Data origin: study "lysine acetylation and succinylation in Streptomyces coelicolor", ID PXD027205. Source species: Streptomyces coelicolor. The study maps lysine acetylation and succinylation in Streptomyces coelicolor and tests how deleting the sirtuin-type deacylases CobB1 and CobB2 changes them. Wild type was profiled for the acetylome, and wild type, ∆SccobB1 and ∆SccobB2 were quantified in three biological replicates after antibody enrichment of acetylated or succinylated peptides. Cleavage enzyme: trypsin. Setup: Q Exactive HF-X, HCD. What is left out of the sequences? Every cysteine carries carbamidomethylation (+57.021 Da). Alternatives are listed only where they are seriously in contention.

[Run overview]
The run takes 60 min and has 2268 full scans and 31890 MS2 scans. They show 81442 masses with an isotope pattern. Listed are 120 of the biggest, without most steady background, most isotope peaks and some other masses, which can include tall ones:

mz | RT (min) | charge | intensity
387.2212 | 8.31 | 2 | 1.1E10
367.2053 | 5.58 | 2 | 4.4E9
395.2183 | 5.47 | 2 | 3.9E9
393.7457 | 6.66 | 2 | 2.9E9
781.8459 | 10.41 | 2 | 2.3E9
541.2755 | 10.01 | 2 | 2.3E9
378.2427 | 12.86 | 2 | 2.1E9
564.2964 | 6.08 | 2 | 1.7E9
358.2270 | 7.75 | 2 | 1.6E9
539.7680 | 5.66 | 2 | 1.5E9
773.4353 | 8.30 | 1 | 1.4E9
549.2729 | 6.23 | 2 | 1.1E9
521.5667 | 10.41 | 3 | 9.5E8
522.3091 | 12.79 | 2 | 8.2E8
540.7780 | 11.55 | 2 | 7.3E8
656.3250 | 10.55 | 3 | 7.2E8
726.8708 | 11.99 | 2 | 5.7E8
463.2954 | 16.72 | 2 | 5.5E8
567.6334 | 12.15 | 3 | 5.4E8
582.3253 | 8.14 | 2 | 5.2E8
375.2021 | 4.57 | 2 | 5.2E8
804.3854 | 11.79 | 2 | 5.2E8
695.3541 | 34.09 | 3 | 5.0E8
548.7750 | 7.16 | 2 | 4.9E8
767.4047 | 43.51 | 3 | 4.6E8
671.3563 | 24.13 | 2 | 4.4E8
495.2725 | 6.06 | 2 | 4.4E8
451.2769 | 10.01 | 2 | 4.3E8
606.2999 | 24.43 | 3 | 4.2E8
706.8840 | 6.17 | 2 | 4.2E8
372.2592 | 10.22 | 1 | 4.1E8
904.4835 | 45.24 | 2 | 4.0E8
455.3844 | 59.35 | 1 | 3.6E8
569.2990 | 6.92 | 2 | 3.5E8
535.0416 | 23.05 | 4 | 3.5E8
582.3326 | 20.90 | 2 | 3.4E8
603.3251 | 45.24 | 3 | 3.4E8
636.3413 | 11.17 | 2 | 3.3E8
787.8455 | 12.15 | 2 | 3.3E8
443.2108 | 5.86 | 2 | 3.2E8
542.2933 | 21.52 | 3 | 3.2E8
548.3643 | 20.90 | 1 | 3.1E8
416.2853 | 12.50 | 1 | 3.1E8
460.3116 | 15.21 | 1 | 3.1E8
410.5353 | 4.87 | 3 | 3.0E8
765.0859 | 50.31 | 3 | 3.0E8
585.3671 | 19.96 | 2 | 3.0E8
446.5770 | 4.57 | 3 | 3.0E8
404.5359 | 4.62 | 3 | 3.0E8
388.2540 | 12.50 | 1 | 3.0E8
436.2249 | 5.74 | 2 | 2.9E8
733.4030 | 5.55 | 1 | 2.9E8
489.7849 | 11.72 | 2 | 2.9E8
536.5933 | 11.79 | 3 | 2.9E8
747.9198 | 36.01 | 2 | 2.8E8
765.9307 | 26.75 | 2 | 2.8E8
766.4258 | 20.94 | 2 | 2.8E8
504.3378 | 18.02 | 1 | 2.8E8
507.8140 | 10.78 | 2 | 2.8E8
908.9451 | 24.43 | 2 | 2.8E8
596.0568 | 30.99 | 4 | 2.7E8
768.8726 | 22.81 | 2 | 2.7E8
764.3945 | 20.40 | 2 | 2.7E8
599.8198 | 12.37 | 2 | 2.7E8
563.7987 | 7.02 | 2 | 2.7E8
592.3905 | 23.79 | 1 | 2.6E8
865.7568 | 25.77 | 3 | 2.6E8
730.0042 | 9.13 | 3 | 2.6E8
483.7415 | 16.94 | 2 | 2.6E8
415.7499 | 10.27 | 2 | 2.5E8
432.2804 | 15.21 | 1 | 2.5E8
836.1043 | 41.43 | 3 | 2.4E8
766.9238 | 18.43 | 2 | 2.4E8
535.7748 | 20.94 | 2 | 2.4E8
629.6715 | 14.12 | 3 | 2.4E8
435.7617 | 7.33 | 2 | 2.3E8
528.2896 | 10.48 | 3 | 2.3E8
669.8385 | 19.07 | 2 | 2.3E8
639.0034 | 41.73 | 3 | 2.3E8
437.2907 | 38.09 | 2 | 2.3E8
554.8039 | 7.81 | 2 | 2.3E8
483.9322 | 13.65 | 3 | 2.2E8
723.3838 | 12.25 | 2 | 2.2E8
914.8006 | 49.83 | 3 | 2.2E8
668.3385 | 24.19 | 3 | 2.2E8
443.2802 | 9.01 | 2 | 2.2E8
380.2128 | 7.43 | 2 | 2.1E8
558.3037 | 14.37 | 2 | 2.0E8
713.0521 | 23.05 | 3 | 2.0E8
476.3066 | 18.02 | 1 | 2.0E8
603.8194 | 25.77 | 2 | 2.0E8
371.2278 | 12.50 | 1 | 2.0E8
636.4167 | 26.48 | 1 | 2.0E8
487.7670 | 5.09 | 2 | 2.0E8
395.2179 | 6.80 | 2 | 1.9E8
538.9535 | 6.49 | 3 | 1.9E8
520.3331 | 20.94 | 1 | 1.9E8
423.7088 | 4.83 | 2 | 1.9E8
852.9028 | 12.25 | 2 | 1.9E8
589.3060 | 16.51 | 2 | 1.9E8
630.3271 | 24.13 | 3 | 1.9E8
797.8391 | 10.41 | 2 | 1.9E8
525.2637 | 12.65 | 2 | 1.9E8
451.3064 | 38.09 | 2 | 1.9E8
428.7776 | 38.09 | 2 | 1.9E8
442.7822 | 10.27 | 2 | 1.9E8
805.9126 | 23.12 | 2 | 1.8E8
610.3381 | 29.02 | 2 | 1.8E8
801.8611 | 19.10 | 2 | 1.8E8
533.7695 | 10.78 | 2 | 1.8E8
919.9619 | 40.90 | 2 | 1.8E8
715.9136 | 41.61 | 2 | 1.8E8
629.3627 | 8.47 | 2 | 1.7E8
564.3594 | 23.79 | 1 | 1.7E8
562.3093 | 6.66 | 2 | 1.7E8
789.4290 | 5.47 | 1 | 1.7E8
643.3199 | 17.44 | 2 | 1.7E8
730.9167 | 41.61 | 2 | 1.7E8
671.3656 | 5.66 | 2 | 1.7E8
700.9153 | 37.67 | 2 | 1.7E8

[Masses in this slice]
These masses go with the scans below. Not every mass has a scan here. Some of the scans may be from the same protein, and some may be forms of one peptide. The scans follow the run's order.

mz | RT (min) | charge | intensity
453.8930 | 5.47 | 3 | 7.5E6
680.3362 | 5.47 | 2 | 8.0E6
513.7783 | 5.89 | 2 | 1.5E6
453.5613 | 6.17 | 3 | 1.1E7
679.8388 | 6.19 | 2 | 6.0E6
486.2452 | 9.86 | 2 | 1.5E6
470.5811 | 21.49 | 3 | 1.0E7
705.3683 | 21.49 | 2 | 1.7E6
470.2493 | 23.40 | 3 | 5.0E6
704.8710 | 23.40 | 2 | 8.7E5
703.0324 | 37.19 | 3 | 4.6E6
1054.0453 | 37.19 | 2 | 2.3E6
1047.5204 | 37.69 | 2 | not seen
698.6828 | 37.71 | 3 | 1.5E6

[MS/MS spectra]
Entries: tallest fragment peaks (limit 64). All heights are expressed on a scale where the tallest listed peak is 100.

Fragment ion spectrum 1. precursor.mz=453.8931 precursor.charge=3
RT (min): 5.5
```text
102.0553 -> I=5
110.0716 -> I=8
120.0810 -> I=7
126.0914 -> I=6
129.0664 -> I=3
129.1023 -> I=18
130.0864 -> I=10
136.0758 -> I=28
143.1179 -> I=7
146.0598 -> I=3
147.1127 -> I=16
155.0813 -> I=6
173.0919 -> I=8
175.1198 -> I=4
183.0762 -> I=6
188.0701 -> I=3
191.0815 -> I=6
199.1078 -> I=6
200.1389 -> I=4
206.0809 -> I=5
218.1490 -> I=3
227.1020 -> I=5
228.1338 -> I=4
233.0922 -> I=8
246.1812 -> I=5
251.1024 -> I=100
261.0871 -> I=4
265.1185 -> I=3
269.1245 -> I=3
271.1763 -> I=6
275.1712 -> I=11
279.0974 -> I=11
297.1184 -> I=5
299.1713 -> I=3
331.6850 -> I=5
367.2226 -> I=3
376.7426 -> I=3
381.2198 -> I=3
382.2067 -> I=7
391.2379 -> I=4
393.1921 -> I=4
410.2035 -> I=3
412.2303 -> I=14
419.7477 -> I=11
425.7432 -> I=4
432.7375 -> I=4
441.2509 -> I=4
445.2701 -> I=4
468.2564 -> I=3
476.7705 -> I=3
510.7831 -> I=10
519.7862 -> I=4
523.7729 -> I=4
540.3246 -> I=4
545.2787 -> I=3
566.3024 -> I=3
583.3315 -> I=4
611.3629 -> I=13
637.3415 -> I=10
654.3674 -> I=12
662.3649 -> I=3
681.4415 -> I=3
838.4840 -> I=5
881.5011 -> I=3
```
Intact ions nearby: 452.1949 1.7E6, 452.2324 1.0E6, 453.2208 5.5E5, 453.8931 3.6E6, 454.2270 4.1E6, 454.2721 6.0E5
What each peak is: 147.1127 [y_1 +K], 218.1490 [y_2 +A], 275.1712 [y_3 +G], 412.2303 [y_4 +H], 583.3315 [y_5 +K[Carbamyl]], 654.3674 [y_6 +A], 881.5011 [y_9 +GGI], 441.2509 [y_9^2], 476.7705 [y_10^2 +A], 279.0974 [b_2 +DY], 129.1023 [y_1-H2O], 130.0864 [y_1-NH3], 200.1389 [y_2-H2O], 566.3024 [y_5-NH3], 637.3415 [y_6-NH3], 432.7375 [y_9-NH3^2], 468.2564 [y_10-NH3^2], 261.0871 [b_2-H2O], 251.1024 [a_2], 129.0664 [internal AG], 228.1338 [internal GGI], 299.1713 [internal AGGI], 102.0553 [immonium E], 110.0716 [immonium H], 136.0758 [immonium Y]
Best match: DYEAGGIAK[Carbamyl]HGAK
Match confidence: moderate
Runners-up: n/a
Source protein: Acetyl/propionyl CoA carboxylase, beta subunit (accD1, Q9L077), if the peptide is right

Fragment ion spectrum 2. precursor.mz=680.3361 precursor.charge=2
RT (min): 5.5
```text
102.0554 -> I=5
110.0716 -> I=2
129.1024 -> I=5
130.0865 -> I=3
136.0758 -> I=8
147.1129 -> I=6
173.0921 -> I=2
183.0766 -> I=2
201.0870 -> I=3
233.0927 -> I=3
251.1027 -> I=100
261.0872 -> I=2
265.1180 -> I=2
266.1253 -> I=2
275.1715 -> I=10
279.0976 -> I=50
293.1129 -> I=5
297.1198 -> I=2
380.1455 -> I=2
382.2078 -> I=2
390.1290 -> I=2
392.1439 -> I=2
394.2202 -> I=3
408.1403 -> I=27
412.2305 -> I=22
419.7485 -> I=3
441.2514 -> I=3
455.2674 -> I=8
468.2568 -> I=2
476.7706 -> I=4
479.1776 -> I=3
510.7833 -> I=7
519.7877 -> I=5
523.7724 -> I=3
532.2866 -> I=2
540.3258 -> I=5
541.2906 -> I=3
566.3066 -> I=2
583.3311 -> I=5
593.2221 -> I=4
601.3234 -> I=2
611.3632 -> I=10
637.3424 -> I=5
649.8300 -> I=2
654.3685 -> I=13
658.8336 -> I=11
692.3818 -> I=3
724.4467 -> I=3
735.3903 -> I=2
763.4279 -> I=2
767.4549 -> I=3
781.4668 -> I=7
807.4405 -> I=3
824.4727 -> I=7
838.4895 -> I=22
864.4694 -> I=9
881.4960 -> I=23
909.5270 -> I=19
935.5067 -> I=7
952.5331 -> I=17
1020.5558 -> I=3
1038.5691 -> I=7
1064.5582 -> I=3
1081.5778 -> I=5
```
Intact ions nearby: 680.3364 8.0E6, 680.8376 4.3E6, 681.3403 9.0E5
What each peak is: 147.1129 [y_1 +K], 275.1715 [y_3 +GA], 412.2305 [y_4 +H], 583.3311 [y_5 +K[Carbamyl]], 654.3685 [y_6 +A], 767.4549 [y_7 +I], 824.4727 [y_8 +G], 881.4960 [y_9 +G], 441.2514 [y_9^2], 952.5331 [y_10 +A], 476.7706 [y_10^2], 1081.5778 [y_11 +E], 541.2906 [y_11^2], 279.0976 [b_2 +DY], 408.1403 [b_3 +E], 479.1776 [b_4 +A], 593.2221 [b_6 +GG], 129.1024 [y_1-H2O], 130.0865 [y_1-NH3], 394.2202 [y_4-H2O], 566.3066 [y_5-NH3], 637.3424 [y_6-NH3], 807.4405 [y_8-NH3], 864.4694 [y_9-NH3], 935.5067 [y_10-NH3], 468.2568 [y_10-NH3^2], 1064.5582 [y_11-NH3], 532.2866 [y_11-H2O^2], 261.0872 [b_2-H2O], 390.1290 [b_3-H2O], 251.1027 [a_2], 380.1455 [a_3], 173.0921 [internal EA-CO], 183.0766 [internal EA-H2O], 201.0870 [internal EA], 265.1180 [internal YE-CO], 266.1253 [internal HGA], 293.1129 [internal YE], 102.0554 [immonium E], 110.0716 [immonium H], 136.0758 [immonium Y]
Best match: DYEAGGIAK[Carbamyl]HGAK
Match confidence: strong
Runners-up: n/a
Source protein: Acetyl/propionyl CoA carboxylase, beta subunit (accD1, Q9L077)

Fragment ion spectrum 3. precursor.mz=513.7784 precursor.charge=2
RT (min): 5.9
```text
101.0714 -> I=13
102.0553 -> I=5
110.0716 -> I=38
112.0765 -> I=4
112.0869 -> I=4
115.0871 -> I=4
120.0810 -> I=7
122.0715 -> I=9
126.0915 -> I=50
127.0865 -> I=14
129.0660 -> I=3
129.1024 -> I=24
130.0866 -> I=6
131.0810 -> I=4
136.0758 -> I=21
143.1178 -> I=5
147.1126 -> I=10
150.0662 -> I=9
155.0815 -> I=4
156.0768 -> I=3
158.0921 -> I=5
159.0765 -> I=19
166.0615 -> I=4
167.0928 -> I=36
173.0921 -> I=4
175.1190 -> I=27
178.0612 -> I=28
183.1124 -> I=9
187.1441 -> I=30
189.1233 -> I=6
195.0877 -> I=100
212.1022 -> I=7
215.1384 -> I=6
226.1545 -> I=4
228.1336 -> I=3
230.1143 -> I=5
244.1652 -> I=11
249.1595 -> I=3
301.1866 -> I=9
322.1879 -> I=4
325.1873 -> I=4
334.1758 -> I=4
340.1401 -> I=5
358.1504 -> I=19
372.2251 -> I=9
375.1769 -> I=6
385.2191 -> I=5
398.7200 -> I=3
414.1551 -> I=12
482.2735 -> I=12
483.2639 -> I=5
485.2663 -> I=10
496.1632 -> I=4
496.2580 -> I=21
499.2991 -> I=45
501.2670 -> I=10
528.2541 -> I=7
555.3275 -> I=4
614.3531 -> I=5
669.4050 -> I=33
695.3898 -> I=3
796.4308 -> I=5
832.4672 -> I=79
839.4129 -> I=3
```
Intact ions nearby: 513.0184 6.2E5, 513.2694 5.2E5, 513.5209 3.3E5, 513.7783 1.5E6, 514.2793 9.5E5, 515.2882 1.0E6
What each peak is: 175.1190 [y_1 +R], 499.2991 [y_4 +PNL], 669.4050 [y_5 +K[Acetyl]], 832.4672 [y_6 +Y], 485.2663 [y_7^2 +H], 195.0877 [b_2 +GH], 358.1504 [b_3 +Y], 528.2541 [b_4 +K[Acetyl]], 158.0921 [y_1-NH3], 385.2191 [y_3-NH3], 482.2735 [y_4-NH3], 340.1401 [b_3-H2O], 167.0928 [a_2], 212.1022 [internal PN], 228.1336 [internal NL], 325.1873 [internal PNL], 334.1758 [internal YK[Acetyl]], 110.0716 [immonium H], 112.0869 [immonium R-NH3], 126.0915 [immonium K(ac)-NH3], 136.0758 [immonium Y], 143.1178 [immonium K(ac)]
Best match: GHYK[Acetyl]PNLR
Match confidence: strong
Runners-up: n/a
Source protein: Broad-specificity linear acyl-CoA dehydrogenase FadE5 (SCO3800, Q8CJV6)

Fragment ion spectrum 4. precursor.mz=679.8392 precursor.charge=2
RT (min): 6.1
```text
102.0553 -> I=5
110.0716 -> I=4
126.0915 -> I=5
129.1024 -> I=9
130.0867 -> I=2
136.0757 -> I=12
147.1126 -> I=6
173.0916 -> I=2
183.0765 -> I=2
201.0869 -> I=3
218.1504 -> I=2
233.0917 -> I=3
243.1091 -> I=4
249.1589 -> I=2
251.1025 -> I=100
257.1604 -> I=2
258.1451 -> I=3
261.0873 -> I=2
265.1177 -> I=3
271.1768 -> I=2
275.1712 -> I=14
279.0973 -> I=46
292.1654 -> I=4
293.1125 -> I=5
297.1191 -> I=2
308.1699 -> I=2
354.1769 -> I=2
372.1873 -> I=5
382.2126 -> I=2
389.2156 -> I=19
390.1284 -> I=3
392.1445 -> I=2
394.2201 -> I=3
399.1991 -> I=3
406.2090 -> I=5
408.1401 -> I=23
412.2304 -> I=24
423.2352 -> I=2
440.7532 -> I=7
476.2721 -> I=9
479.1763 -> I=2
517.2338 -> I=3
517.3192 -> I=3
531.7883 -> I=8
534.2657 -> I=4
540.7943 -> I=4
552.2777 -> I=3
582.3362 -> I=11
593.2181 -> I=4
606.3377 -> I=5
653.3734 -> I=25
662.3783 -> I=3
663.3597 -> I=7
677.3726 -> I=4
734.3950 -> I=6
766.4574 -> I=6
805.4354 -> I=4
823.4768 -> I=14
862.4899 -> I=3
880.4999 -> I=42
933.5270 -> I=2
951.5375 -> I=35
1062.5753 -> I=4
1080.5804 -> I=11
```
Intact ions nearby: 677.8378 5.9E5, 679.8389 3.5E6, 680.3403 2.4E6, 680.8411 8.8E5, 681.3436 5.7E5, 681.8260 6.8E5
Compared with scan 2, this peptide measures about 0.99 Da lighter. The peaks in common include that scan's b_2, b_3, b_4, b_6, y_1, y_3 and y_4. Moved by the same mass: scan 2's y_5 to 582.3362, y_6 to 653.3734, y_7 to 766.4574, y_8 to 823.4768, y_9 to 880.4999.
What each peak is: 147.1126 [y_1 +K], 218.1504 [y_2 +A], 275.1712 [y_3 +G], 412.2304 [y_4 +H], 582.3362 [y_5 +K[Acetyl]], 653.3734 [y_6 +A], 766.4574 [y_7 +I], 823.4768 [y_8 +G], 880.4999 [y_9 +G], 440.7532 [y_9^2], 951.5375 [y_10 +A], 476.2721 [y_10^2], 1080.5804 [y_11 +E], 540.7943 [y_11^2], 279.0973 [b_2 +DY], 408.1401 [b_3 +E], 479.1763 [b_4 +A], 593.2181 [b_6 +GG], 129.1024 [y_1-H2O], 130.0867 [y_1-NH3], 257.1604 [y_3-H2O], 258.1451 [y_3-NH3], 394.2201 [y_4-H2O], 1062.5753 [y_11-H2O], 531.7883 [y_11-H2O^2], 261.0873 [b_2-H2O], 390.1284 [b_3-H2O], 251.1025 [a_2], 173.0916 [internal EA-CO], 183.0765 [internal EA-H2O], 201.0869 [internal EA], 265.1177 [internal YE-CO], 293.1125 [internal YE], 308.1699 [internal K[Acetyl]H], 102.0553 [immonium E], 110.0716 [immonium H], 126.0915 [immonium K(ac)-NH3], 136.0757 [immonium Y]
Best match: DYEAGGIAK[Acetyl]HGAK
Match confidence: very strong
Runners-up: n/a
Source protein: Acetyl/propionyl CoA carboxylase, beta subunit (accD1, Q9L077)

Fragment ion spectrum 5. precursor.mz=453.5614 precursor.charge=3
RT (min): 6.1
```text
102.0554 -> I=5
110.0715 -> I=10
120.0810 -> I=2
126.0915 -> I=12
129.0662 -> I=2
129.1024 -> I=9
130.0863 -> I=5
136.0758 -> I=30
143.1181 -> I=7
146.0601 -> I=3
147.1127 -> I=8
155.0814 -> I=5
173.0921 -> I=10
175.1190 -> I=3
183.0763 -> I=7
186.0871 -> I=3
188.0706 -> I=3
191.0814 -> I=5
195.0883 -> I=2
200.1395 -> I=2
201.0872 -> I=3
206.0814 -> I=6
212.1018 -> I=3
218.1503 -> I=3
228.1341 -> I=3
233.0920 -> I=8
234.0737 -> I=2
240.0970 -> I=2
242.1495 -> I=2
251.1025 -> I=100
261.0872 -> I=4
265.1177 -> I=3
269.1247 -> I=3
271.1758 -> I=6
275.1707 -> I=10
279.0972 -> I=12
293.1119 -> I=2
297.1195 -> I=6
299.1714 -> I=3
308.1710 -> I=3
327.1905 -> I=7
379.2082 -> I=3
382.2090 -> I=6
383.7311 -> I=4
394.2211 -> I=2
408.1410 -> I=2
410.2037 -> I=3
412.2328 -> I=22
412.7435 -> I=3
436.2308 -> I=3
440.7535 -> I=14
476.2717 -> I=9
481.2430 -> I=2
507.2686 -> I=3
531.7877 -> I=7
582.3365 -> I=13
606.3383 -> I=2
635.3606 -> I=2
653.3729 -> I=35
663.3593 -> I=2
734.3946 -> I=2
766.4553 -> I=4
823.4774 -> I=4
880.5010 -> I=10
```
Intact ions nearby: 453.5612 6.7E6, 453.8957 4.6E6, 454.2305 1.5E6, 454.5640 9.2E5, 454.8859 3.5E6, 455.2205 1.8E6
The same neutral mass as scan 4, in a different charge state and at about the same time. Recurring here: that scan's y_4, y_5, y_6, y_7, y_8, y_9, y_9^2 and y_10^2.
What each peak is: 147.1127 [y_1 +K], 218.1503 [y_2 +A], 275.1707 [y_3 +G], 412.2328 [y_4 +H], 582.3365 [y_5 +K[Acetyl]], 653.3729 [y_6 +A], 327.1905 [y_6^2], 766.4553 [y_7 +I], 383.7311 [y_7^2], 823.4774 [y_8 +G], 880.5010 [y_9 +G], 440.7535 [y_9^2], 476.2717 [y_10^2 +A], 279.0972 [b_2 +DY], 408.1410 [b_3 +E], 129.1024 [y_1-H2O], 130.0863 [y_1-NH3], 200.1395 [y_2-H2O], 394.2211 [y_4-H2O], 531.7877 [y_11-H2O^2], 261.0872 [b_2-H2O], 251.1025 [a_2], 129.0662 [internal AG], 173.0921 [internal EA-CO], 183.0763 [internal EA-H2O], 186.0871 [internal AGG], 195.0883 [internal HG], 201.0872 [internal EA], 228.1341 [internal GGI], 242.1495 [internal AK[Acetyl]], 265.1177 [internal YE-CO], 293.1119 [internal YE], 299.1714 [internal AGGI], 308.1710 [internal K[Acetyl]H], 379.2082 [internal AK[Acetyl]H], 436.2308 [internal AK[Acetyl]HG], 102.0554 [immonium E], 110.0715 [immonium H], 126.0915 [immonium K(ac)-NH3], 136.0758 [immonium Y], 143.1181 [immonium K(ac)]
Best match: DYEAGGIAK[Acetyl]HGAK
Match confidence: very strong
Runners-up: n/a
Source protein: Acetyl/propionyl CoA carboxylase, beta subunit (accD1, Q9L077)

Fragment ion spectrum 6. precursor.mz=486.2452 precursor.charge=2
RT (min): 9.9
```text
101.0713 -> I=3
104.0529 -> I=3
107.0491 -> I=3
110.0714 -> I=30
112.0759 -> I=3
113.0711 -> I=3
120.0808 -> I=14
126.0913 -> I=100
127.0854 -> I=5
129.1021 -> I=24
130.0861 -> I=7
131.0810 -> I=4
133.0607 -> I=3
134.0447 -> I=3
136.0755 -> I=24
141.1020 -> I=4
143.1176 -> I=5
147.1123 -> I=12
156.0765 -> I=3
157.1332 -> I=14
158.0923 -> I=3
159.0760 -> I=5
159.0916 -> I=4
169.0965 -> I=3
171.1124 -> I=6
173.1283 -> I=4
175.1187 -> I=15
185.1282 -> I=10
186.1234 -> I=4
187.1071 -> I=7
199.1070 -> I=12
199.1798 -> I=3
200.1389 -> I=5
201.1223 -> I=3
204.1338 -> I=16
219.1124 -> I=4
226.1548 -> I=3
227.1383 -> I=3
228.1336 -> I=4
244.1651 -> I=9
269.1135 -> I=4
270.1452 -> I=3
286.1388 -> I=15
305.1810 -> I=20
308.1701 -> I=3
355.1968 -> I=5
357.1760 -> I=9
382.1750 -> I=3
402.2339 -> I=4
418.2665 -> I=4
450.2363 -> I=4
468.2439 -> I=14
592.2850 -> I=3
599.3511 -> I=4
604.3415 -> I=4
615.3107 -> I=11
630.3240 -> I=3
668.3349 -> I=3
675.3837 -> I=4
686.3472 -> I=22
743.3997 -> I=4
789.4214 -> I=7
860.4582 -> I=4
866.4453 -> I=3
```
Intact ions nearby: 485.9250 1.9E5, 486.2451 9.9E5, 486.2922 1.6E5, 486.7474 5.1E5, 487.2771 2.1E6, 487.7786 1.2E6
What each peak is: 147.1123 [y_1 +K], 204.1338 [y_2 +G], 305.1810 [y_3 +T], 468.2439 [y_4 +Y], 615.3107 [y_5 +F], 686.3472 [y_6 +A], 286.1388 [b_2 +DK[Acetyl]], 357.1760 [b_3 +A], 129.1021 [y_1-H2O], 130.0861 [y_1-NH3], 186.1234 [y_2-H2O], 187.1071 [y_2-NH3], 450.2363 [y_4-H2O], 668.3349 [y_6-H2O], 269.1135 [b_2-NH3], 382.1750 [internal AFY], 120.0808 [immonium F], 126.0913 [immonium K(ac)-NH3], 136.0755 [immonium Y], 143.1176 [immonium K(ac)]
Best match: DK[Acetyl]AFYTGK
Match confidence: very strong
Runners-up: n/a
Source protein: Broad-specificity linear acyl-CoA dehydrogenase FadE5 (SCO3800, Q8CJV6)

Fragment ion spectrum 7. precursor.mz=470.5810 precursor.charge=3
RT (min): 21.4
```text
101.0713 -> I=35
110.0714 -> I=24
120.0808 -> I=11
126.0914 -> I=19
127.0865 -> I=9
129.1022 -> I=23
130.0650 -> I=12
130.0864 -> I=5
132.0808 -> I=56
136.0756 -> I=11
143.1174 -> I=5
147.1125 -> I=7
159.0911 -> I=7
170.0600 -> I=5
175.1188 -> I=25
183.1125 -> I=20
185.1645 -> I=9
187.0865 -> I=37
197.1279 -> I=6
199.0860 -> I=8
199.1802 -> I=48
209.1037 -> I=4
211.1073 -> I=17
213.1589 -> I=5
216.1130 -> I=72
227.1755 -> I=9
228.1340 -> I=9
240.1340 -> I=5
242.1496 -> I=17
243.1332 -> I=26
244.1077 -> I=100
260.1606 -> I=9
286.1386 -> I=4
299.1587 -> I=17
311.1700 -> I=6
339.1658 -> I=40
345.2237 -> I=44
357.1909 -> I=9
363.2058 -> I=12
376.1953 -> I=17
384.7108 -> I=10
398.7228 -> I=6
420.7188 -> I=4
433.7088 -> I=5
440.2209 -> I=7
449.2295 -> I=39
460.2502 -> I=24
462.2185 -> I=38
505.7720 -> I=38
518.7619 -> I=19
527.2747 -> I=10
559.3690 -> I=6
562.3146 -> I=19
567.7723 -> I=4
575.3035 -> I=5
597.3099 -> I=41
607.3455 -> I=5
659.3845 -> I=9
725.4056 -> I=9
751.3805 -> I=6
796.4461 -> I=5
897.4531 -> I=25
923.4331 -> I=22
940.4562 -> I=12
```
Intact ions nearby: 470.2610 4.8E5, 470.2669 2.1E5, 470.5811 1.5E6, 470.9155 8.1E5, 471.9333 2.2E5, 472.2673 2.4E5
What each peak is: -
Best match: no peptide assigned

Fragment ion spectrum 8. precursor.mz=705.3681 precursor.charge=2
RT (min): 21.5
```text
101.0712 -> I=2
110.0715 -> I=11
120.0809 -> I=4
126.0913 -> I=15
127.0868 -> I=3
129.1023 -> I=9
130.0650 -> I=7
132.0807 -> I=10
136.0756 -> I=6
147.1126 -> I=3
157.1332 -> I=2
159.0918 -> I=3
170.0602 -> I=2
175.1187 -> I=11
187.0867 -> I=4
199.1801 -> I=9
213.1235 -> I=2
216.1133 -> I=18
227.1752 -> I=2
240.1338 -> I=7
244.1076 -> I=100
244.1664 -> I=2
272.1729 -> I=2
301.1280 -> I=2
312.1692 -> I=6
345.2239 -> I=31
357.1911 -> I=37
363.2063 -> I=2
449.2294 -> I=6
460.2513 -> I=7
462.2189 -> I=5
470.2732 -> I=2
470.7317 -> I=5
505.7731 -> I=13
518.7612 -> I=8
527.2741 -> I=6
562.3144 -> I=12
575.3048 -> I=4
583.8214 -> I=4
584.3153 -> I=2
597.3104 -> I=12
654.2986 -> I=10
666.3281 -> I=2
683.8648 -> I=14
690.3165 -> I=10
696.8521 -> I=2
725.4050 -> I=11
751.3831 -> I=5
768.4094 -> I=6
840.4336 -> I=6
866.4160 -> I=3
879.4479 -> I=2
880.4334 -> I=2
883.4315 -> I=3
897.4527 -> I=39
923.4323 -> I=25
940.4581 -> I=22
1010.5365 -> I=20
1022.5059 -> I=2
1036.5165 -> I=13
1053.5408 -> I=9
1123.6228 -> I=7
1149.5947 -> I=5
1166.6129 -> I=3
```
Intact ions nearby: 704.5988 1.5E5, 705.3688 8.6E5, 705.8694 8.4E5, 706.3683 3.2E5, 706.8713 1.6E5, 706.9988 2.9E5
What each peak is: 175.1187 [y_1 +R], 345.2239 [y_3 +GI], 460.2513 [y_4 +D], 597.3104 [y_5 +H], 768.4094 [y_6 +K[Carbamyl]], 883.4315 [y_7 +D], 940.4581 [y_8 +G], 470.7317 [y_8^2], 1053.5408 [y_9 +I], 527.2741 [y_9^2], 583.8214 [y_10^2 +L], 244.1076 [b_2 +GW], 357.1911 [b_3 +L], 470.2732 [b_4 +I], 751.3831 [y_6-NH3], 866.4160 [y_7-NH3], 923.4323 [y_8-NH3], 462.2189 [y_8-NH3^2], 1036.5165 [y_9-NH3], 518.7612 [y_9-NH3^2], 1149.5947 [y_10-NH3], 575.3048 [y_10-NH3^2], 216.1133 [a_2], 696.8521 [precursor-NH3^2], 199.1801 [internal LI-CO], 227.1752 [internal LI], 110.0715 [immonium H], 159.0918 [immonium W]
Best match: GWLIGDK[Carbamyl]HDGIR
Match confidence: moderate
Runners-up: n/a
Source protein: Broad-specificity linear acyl-CoA dehydrogenase FadE5 (SCO3800, Q8CJV6), if the peptide is right

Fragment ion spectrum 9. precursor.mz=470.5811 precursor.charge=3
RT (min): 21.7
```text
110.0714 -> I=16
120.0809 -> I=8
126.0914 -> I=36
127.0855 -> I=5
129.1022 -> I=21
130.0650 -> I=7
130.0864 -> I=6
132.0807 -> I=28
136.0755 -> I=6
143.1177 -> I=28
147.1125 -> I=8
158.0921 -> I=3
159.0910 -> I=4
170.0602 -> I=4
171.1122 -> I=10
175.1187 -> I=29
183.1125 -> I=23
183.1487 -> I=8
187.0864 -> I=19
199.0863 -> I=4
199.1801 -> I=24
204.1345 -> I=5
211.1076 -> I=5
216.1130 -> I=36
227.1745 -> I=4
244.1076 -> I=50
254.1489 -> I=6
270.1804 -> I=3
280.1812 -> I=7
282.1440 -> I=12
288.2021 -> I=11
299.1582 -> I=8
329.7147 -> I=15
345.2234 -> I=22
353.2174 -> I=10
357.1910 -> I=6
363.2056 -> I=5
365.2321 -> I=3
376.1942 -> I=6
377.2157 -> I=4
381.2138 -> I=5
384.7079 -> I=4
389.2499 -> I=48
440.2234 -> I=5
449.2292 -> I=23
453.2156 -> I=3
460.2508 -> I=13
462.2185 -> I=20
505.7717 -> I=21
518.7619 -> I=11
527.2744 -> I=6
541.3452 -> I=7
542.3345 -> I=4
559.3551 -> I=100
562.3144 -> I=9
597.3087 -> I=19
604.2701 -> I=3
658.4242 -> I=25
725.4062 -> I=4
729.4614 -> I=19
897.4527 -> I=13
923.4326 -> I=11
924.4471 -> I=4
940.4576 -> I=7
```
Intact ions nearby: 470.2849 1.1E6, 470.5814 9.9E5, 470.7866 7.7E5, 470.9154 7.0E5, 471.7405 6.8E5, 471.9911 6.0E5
What each peak is: -
Best match: unknown

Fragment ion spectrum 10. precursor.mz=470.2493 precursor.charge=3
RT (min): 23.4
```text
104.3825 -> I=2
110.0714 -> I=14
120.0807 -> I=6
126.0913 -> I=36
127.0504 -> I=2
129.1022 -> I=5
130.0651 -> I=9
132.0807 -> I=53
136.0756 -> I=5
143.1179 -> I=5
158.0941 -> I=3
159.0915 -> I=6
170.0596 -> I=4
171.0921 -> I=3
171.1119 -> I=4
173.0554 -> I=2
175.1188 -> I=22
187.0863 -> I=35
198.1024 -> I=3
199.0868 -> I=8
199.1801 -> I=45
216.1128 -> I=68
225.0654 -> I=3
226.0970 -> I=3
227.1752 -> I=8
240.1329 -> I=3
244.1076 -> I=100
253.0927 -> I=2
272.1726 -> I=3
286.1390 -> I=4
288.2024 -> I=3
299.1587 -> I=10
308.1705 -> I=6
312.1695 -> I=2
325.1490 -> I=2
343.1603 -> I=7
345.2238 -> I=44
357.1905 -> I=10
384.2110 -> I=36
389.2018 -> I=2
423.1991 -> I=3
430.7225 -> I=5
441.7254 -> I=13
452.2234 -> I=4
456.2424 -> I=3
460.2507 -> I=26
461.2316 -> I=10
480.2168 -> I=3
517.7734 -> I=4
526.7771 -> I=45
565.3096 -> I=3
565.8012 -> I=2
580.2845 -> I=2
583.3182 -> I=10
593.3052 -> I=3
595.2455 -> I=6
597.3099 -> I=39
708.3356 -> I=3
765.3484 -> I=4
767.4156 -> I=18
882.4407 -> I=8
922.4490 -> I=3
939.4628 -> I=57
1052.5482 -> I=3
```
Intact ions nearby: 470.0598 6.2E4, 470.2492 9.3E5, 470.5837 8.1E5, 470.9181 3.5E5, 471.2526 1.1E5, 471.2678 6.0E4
What each peak is: 175.1188 [y_1 +R], 288.2024 [y_2 +I], 345.2238 [y_3 +G], 460.2507 [y_4 +D], 597.3099 [y_5 +H], 299.1587 [y_5^2], 767.4156 [y_6 +K[Acetyl]], 384.2110 [y_6^2], 882.4407 [y_7 +D], 441.7254 [y_7^2], 939.4628 [y_8 +G], 1052.5482 [y_9 +I], 526.7771 [y_9^2], 583.3182 [y_10^2 +L], 244.1076 [b_2 +GW], 357.1905 [b_3 +L], 158.0941 [y_1-NH3], 580.2845 [y_5-NH3], 461.2316 [y_8-H2O^2], 517.7734 [y_9-H2O^2], 226.0970 [b_2-H2O], 216.1128 [a_2], 171.1119 [internal IG], 173.0554 [internal GD], 199.1801 [internal LI-CO], 227.1752 [internal LI], 253.0927 [internal HD], 286.1390 [internal DK[Acetyl]], 308.1705 [internal K[Acetyl]H], 343.1603 [internal GDK[Acetyl]], 423.1991 [internal DK[Acetyl]H], 456.2424 [internal IGDK[Acetyl]], 480.2168 [internal GDK[Acetyl]H], 110.0714 [immonium H], 126.0913 [immonium K(ac)-NH3], 143.1179 [immonium K(ac)], 159.0915 [immonium W]
Best match: GWLIGDK[Acetyl]HDGIR
Match confidence: very strong
Runners-up: n/a
Source protein: Broad-specificity linear acyl-CoA dehydrogenase FadE5 (SCO3800, Q8CJV6)

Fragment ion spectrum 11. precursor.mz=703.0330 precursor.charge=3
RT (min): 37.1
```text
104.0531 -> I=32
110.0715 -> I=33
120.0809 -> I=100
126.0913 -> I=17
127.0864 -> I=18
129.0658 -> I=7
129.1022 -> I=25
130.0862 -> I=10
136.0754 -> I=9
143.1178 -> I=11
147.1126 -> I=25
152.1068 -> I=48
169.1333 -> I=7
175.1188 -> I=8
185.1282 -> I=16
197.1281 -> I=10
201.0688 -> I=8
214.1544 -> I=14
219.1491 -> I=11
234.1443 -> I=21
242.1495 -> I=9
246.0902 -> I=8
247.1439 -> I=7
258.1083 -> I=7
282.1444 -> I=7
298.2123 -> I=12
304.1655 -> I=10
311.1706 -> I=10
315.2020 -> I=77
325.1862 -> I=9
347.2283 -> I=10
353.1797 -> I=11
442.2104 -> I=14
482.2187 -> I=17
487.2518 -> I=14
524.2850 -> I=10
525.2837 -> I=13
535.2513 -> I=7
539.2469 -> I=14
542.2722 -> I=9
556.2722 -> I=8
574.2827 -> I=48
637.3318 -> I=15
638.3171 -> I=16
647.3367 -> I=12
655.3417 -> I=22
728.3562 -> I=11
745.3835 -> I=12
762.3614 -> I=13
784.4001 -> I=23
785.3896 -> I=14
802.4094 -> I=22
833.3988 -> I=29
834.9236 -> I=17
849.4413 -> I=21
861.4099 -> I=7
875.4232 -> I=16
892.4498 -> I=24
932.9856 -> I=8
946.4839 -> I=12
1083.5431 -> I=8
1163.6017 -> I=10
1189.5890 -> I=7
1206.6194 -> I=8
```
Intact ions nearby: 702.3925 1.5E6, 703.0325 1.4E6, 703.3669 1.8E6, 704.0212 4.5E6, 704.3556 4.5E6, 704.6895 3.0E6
What each peak is: 147.1126 [y_1 +K], 315.2020 [y_3 +PA], 487.2518 [y_5 +GD], 574.2827 [y_6 +S], 745.3835 [y_7 +K[Carbamyl]], 892.4498 [y_8 +F], 1206.6194 [y_12], 242.1495 [b_2 +QL], 556.2722 [b_6], 655.3417 [b_7 +V], 802.4094 [b_8 +F], 129.1022 [y_1-H2O], 130.0862 [y_1-NH3], 728.3562 [y_7-NH3], 875.4232 [y_8-NH3], 1189.5890 [y_12-NH3], 282.1444 [b_3-NH3], 353.1797 [b_4-NH3], 539.2469 [b_6-NH3], 637.3318 [b_7-H2O], 638.3171 [b_7-NH3], 784.4001 [b_8-H2O], 785.3896 [b_8-NH3], 214.1544 [a_2], 129.0658 [internal GA], 219.1491 [internal VF-CO], 247.1439 [internal VF], 258.1083 [internal GAE], 304.1655 [internal GVF], 120.0809 [immonium F]
Best match: QLGAEGVFVGSGIFK[Carbamyl]SGDPAK
Match confidence: strong
Runners-up: n/a
Source protein: Pyridoxal 5'-phosphate synthase subunit PdxS (pdxS, Q9L286)

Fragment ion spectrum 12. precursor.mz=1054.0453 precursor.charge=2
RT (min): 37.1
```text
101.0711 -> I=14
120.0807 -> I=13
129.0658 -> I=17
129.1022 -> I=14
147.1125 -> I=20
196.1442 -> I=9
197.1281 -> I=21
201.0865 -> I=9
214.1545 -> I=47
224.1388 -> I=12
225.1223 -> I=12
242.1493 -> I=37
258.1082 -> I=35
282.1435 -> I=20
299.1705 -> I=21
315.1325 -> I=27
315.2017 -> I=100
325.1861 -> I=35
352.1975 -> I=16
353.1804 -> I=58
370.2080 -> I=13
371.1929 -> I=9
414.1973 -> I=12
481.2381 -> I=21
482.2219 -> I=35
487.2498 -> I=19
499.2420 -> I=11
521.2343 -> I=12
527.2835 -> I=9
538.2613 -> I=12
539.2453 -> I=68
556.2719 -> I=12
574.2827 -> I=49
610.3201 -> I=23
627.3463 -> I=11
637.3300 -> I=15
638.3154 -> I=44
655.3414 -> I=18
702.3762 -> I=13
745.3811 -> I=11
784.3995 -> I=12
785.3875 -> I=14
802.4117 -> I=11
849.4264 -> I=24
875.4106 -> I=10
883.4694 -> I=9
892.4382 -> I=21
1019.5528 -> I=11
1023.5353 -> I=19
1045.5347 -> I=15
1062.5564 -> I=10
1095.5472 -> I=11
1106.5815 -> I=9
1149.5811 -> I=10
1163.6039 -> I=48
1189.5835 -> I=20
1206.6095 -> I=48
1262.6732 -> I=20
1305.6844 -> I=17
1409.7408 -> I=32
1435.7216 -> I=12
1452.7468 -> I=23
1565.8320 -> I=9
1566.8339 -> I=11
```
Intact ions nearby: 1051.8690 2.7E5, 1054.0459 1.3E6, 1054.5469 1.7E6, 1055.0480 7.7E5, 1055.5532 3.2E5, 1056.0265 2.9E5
The same neutral mass as scan 11, in a different charge state and at about the same time. Shared peaks include that scan's b_7, b_8, y_1, y_3, y_5, y_6, y_7 and y_12.
What each peak is: 147.1125 [y_1 +K], 315.2017 [y_3 +PA], 487.2498 [y_5 +GD], 574.2827 [y_6 +S], 745.3811 [y_7 +K[Carbamyl]], 1062.5564 [y_10 +GIF], 1149.5811 [y_11 +S], 1206.6095 [y_12 +G], 1305.6844 [y_13 +V], 1452.7468 [y_14 +F], 242.1493 [b_2 +QL], 299.1705 [b_3 +G], 370.2080 [b_4 +A], 556.2719 [b_6 +EG], 655.3414 [b_7 +V], 802.4117 [b_8 +F], 1045.5347 [b_11 +VGS], 129.1022 [y_1-H2O], 1189.5835 [y_12-NH3], 1435.7216 [y_14-NH3], 224.1388 [b_2-H2O], 225.1223 [b_2-NH3], 282.1435 [b_3-NH3], 352.1975 [b_4-H2O], 353.1804 [b_4-NH3], 481.2381 [b_5-H2O], 482.2219 [b_5-NH3], 538.2613 [b_6-H2O], 539.2453 [b_6-NH3], 637.3300 [b_7-H2O], 638.3154 [b_7-NH3], 784.3995 [b_8-H2O], 785.3875 [b_8-NH3], 883.4694 [b_9-H2O], 101.0711 [a_1], 214.1545 [a_2], 627.3463 [a_7], 129.0658 [internal GA], 201.0865 [internal AE], 258.1082 [internal GAE], 371.1929 [internal LGAE], 120.0807 [immonium F]
Best match: QLGAEGVFVGSGIFK[Carbamyl]SGDPAK
Match confidence: strong
Runners-up: n/a
Source protein: Pyridoxal 5'-phosphate synthase subunit PdxS (pdxS, Q9L286)

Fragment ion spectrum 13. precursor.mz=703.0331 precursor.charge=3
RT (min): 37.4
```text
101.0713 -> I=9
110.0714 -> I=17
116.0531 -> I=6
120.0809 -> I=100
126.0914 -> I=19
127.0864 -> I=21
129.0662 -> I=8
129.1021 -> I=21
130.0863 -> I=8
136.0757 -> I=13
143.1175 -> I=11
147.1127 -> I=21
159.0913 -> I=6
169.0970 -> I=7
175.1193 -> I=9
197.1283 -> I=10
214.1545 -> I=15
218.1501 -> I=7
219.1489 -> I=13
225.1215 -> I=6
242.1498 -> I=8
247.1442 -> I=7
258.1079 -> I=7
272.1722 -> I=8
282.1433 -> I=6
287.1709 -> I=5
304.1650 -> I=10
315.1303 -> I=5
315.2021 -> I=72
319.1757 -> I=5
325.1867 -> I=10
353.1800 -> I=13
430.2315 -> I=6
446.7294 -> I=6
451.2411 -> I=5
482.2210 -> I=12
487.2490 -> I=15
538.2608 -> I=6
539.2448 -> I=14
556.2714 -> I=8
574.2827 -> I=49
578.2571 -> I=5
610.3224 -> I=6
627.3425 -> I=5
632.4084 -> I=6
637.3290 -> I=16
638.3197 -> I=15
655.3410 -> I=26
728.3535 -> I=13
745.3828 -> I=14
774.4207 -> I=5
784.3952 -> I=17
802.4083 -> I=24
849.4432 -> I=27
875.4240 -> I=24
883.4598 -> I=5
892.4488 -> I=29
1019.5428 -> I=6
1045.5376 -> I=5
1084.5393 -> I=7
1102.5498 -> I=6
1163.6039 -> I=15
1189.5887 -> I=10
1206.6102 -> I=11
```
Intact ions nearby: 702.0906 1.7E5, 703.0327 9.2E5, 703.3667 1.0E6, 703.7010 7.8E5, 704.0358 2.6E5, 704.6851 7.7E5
The same precursor as scan 11 and at about the same time. Shared peaks include that scan's b_8, y_1, y_3, y_5, y_6, y_7, y_8 and y_12.
What each peak is: 147.1127 [y_1 +K], 218.1501 [y_2 +A], 315.2021 [y_3 +P], 430.2315 [y_4 +D], 487.2490 [y_5 +G], 574.2827 [y_6 +S], 745.3828 [y_7 +K[Carbamyl]], 892.4488 [y_8 +F], 446.7294 [y_8^2], 1206.6102 [y_12], 242.1498 [b_2 +QL], 556.2714 [b_6], 655.3410 [b_7 +V], 802.4083 [b_8 +F], 1045.5376 [b_11 +VGS], 1102.5498 [b_12 +G], 129.1021 [y_1-H2O], 130.0863 [y_1-NH3], 728.3535 [y_7-NH3], 875.4240 [y_8-NH3], 1189.5887 [y_12-NH3], 225.1215 [b_2-NH3], 282.1433 [b_3-NH3], 353.1800 [b_4-NH3], 482.2210 [b_5-NH3], 538.2608 [b_6-H2O], 539.2448 [b_6-NH3], 637.3290 [b_7-H2O], 638.3197 [b_7-NH3], 784.3952 [b_8-H2O], 883.4598 [b_9-H2O], 1084.5393 [b_12-H2O], 101.0713 [a_1], 214.1545 [a_2], 627.3425 [a_7], 129.0662 [internal GA], 169.0970 [internal PA], 219.1489 [internal VF-CO], 247.1442 [internal VF], 258.1079 [internal GAE], 304.1650 [internal GVF], 315.1303 [internal GAEG], 319.1757 [internal FK[Carbamyl]], 120.0809 [immonium F]
Best match: QLGAEGVFVGSGIFK[Carbamyl]SGDPAK
Match confidence: strong
Runners-up: n/a
Source protein: Pyridoxal 5'-phosphate synthase subunit PdxS (pdxS, Q9L286)

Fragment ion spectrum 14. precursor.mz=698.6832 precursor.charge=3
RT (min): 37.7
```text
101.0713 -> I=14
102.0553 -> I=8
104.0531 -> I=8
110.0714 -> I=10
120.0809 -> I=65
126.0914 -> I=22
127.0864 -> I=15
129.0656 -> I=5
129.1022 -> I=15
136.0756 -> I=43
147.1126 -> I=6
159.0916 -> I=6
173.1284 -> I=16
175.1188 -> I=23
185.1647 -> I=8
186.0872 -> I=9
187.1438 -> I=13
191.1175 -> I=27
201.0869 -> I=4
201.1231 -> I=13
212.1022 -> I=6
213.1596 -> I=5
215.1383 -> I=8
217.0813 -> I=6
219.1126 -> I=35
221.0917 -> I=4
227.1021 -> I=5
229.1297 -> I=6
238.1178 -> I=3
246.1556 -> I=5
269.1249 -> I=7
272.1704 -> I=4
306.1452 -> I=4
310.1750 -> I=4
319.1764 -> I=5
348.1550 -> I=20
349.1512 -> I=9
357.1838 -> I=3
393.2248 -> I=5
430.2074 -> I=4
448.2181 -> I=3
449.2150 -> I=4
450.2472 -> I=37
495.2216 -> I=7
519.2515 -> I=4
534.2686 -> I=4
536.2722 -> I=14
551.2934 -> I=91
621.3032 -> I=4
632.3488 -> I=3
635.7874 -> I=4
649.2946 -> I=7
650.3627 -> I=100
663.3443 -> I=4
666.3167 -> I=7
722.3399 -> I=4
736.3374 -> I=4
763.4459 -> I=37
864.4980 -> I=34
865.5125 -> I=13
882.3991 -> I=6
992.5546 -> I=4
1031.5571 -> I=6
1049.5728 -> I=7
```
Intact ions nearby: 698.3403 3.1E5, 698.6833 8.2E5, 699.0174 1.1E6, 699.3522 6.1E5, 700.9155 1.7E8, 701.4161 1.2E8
What each peak is: 175.1188 [y_1 +R], 246.1556 [y_2 +A], 393.2248 [y_3 +F], 450.2472 [y_4 +G], 551.2934 [y_5 +T], 650.3627 [y_6 +V], 763.4459 [y_7 +L], 864.4980 [y_8 +T], 992.5546 [y_9 +Q], 1049.5728 [y_10 +G], 219.1126 [b_2 +FA], 348.1550 [b_3 +E], 495.2216 [b_4 +F], 722.3399 [b_12^2], 229.1297 [y_2-NH3], 534.2686 [y_5-NH3], 632.3488 [y_6-H2O], 1031.5571 [y_10-H2O], 191.1175 [a_2], 173.1284 [internal VT-CO], 185.1647 [internal LV-CO], 186.0872 [internal GQ], 187.1438 [internal TL-CO], 201.0869 [internal AE], 201.1231 [internal VT], 213.1596 [internal LV], 215.1383 [internal TL], 217.0813 [internal SE], 221.0917 [internal YG], 306.1452 [internal TGF], 349.1512 [internal YGQ], 101.0713 [immonium Q], 102.0553 [immonium E], 120.0809 [immonium F], 126.0914 [immonium K(ac)-NH3], 136.0756 [immonium Y]
Best match: FAEFK[Acetyl]SEYGQTLVTGFAR with an M+1 precursor
Match confidence: very strong
Runners-up: n/a
Source protein: Acetyl/propionyl CoA carboxylase, beta subunit (accD1, Q9L077)

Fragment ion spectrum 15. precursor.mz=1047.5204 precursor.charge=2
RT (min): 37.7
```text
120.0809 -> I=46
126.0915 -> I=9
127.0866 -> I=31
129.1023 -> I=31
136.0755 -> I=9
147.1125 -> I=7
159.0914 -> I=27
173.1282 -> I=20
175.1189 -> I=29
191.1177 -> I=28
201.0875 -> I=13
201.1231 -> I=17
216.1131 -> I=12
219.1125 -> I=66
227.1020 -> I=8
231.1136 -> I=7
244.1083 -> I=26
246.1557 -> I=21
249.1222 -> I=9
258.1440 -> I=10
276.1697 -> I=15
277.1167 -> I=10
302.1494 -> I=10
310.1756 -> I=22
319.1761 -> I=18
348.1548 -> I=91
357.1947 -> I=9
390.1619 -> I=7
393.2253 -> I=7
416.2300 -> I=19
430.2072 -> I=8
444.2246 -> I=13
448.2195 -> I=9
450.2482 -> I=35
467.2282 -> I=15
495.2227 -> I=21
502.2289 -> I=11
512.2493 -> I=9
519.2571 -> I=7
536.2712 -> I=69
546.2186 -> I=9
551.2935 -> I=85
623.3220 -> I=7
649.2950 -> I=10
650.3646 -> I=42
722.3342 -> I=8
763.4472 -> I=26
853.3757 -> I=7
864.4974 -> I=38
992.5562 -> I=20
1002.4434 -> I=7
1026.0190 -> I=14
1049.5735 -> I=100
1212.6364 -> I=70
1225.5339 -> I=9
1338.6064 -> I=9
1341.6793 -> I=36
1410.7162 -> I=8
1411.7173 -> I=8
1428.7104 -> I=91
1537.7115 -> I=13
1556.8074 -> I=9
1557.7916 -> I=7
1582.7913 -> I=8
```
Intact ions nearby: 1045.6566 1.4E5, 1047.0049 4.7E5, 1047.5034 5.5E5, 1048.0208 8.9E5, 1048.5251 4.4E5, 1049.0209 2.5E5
What each peak is: 175.1189 [y_1 +R], 246.1557 [y_2 +A], 393.2253 [y_3 +F], 450.2482 [y_4 +G], 551.2935 [y_5 +T], 650.3646 [y_6 +V], 763.4472 [y_7 +L], 864.4974 [y_8 +T], 992.5562 [y_9 +Q], 1049.5735 [y_10 +G], 1212.6364 [y_11 +Y], 1341.6793 [y_12 +E], 1428.7104 [y_13 +S], 219.1125 [b_2 +FA], 348.1548 [b_3 +E], 495.2227 [b_4 +F], 191.1177 [a_2], 467.2282 [a_4], 173.1282 [internal VT-CO], 201.0875 [internal AE], 201.1231 [internal VT], 249.1222 [internal EF-CO], 258.1440 [internal K[Acetyl]S], 277.1167 [internal EF], 120.0809 [immonium F], 126.0915 [immonium K(ac)-NH3], 136.0755 [immonium Y]
Best match: FAEFK[Acetyl]SEYGQTLVTGFAR with an M+1 precursor
Match confidence: very strong
Runners-up: n/a
Source protein: Acetyl/propionyl CoA carboxylase, beta subunit (accD1, Q9L077)

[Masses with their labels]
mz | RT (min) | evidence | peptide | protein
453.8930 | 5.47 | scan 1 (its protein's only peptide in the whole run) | DYEAGGIAK[Carbamyl]HGAK (uncertain) | accD1, if the peptide is right (rests on one peptide)
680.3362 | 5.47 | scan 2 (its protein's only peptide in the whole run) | DYEAGGIAK[Carbamyl]HGAK | accD1 (rests on one peptide)
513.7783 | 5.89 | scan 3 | GHYK[Acetyl]PNLR | Broad-specificity linear acyl-CoA dehydrogenase FadE5 (Q8CJV6)
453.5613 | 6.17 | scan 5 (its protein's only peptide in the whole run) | DYEAGGIAK[Acetyl]HGAK | accD1 (rests on one peptide)
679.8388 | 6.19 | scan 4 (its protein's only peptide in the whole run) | DYEAGGIAK[Acetyl]HGAK | accD1 (rests on one peptide)
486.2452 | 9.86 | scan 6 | DK[Acetyl]AFYTGK | Broad-specificity linear acyl-CoA dehydrogenase FadE5 (Q8CJV6)
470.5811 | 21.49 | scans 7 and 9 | unassigned | -
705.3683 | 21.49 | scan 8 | GWLIGDK[Carbamyl]HDGIR (uncertain) | Broad-specificity linear acyl-CoA dehydrogenase FadE5 (Q8CJV6), if the peptide is right
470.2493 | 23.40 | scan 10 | GWLIGDK[Acetyl]HDGIR | Broad-specificity linear acyl-CoA dehydrogenase FadE5 (Q8CJV6)
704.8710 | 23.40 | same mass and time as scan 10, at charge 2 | GWLIGDK[Acetyl]HDGIR | Broad-specificity linear acyl-CoA dehydrogenase FadE5 (Q8CJV6)
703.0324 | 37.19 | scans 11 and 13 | QLGAEGVFVGSGIFK[Carbamyl]SGDPAK | pdxS
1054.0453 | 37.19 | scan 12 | QLGAEGVFVGSGIFK[Carbamyl]SGDPAK | pdxS
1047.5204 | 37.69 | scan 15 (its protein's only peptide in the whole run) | FAEFK[Acetyl]SEYGQTLVTGFAR with an M+1 precursor | accD1 (rests on one peptide)
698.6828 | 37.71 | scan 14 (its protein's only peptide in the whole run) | FAEFK[Acetyl]SEYGQTLVTGFAR with an M+1 precursor | accD1 (rests on one peptide)

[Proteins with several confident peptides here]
- Scans 2, 4, 5, 14 and 15: 2 peptides of Acetyl/propionyl CoA carboxylase, beta subunit (accD1, Q9L077). These scans cover residues 319-336 and 387-399 of its 538 residues. Scan 1 may belong here too.
- Scans 3, 6 and 10: 3 peptides of Broad-specificity linear acyl-CoA dehydrogenase FadE5 (SCO3800, Q8CJV6). These scans cover residues 2-9, 278-289 and 564-571 of its 608 residues. Scan 8 may belong here too.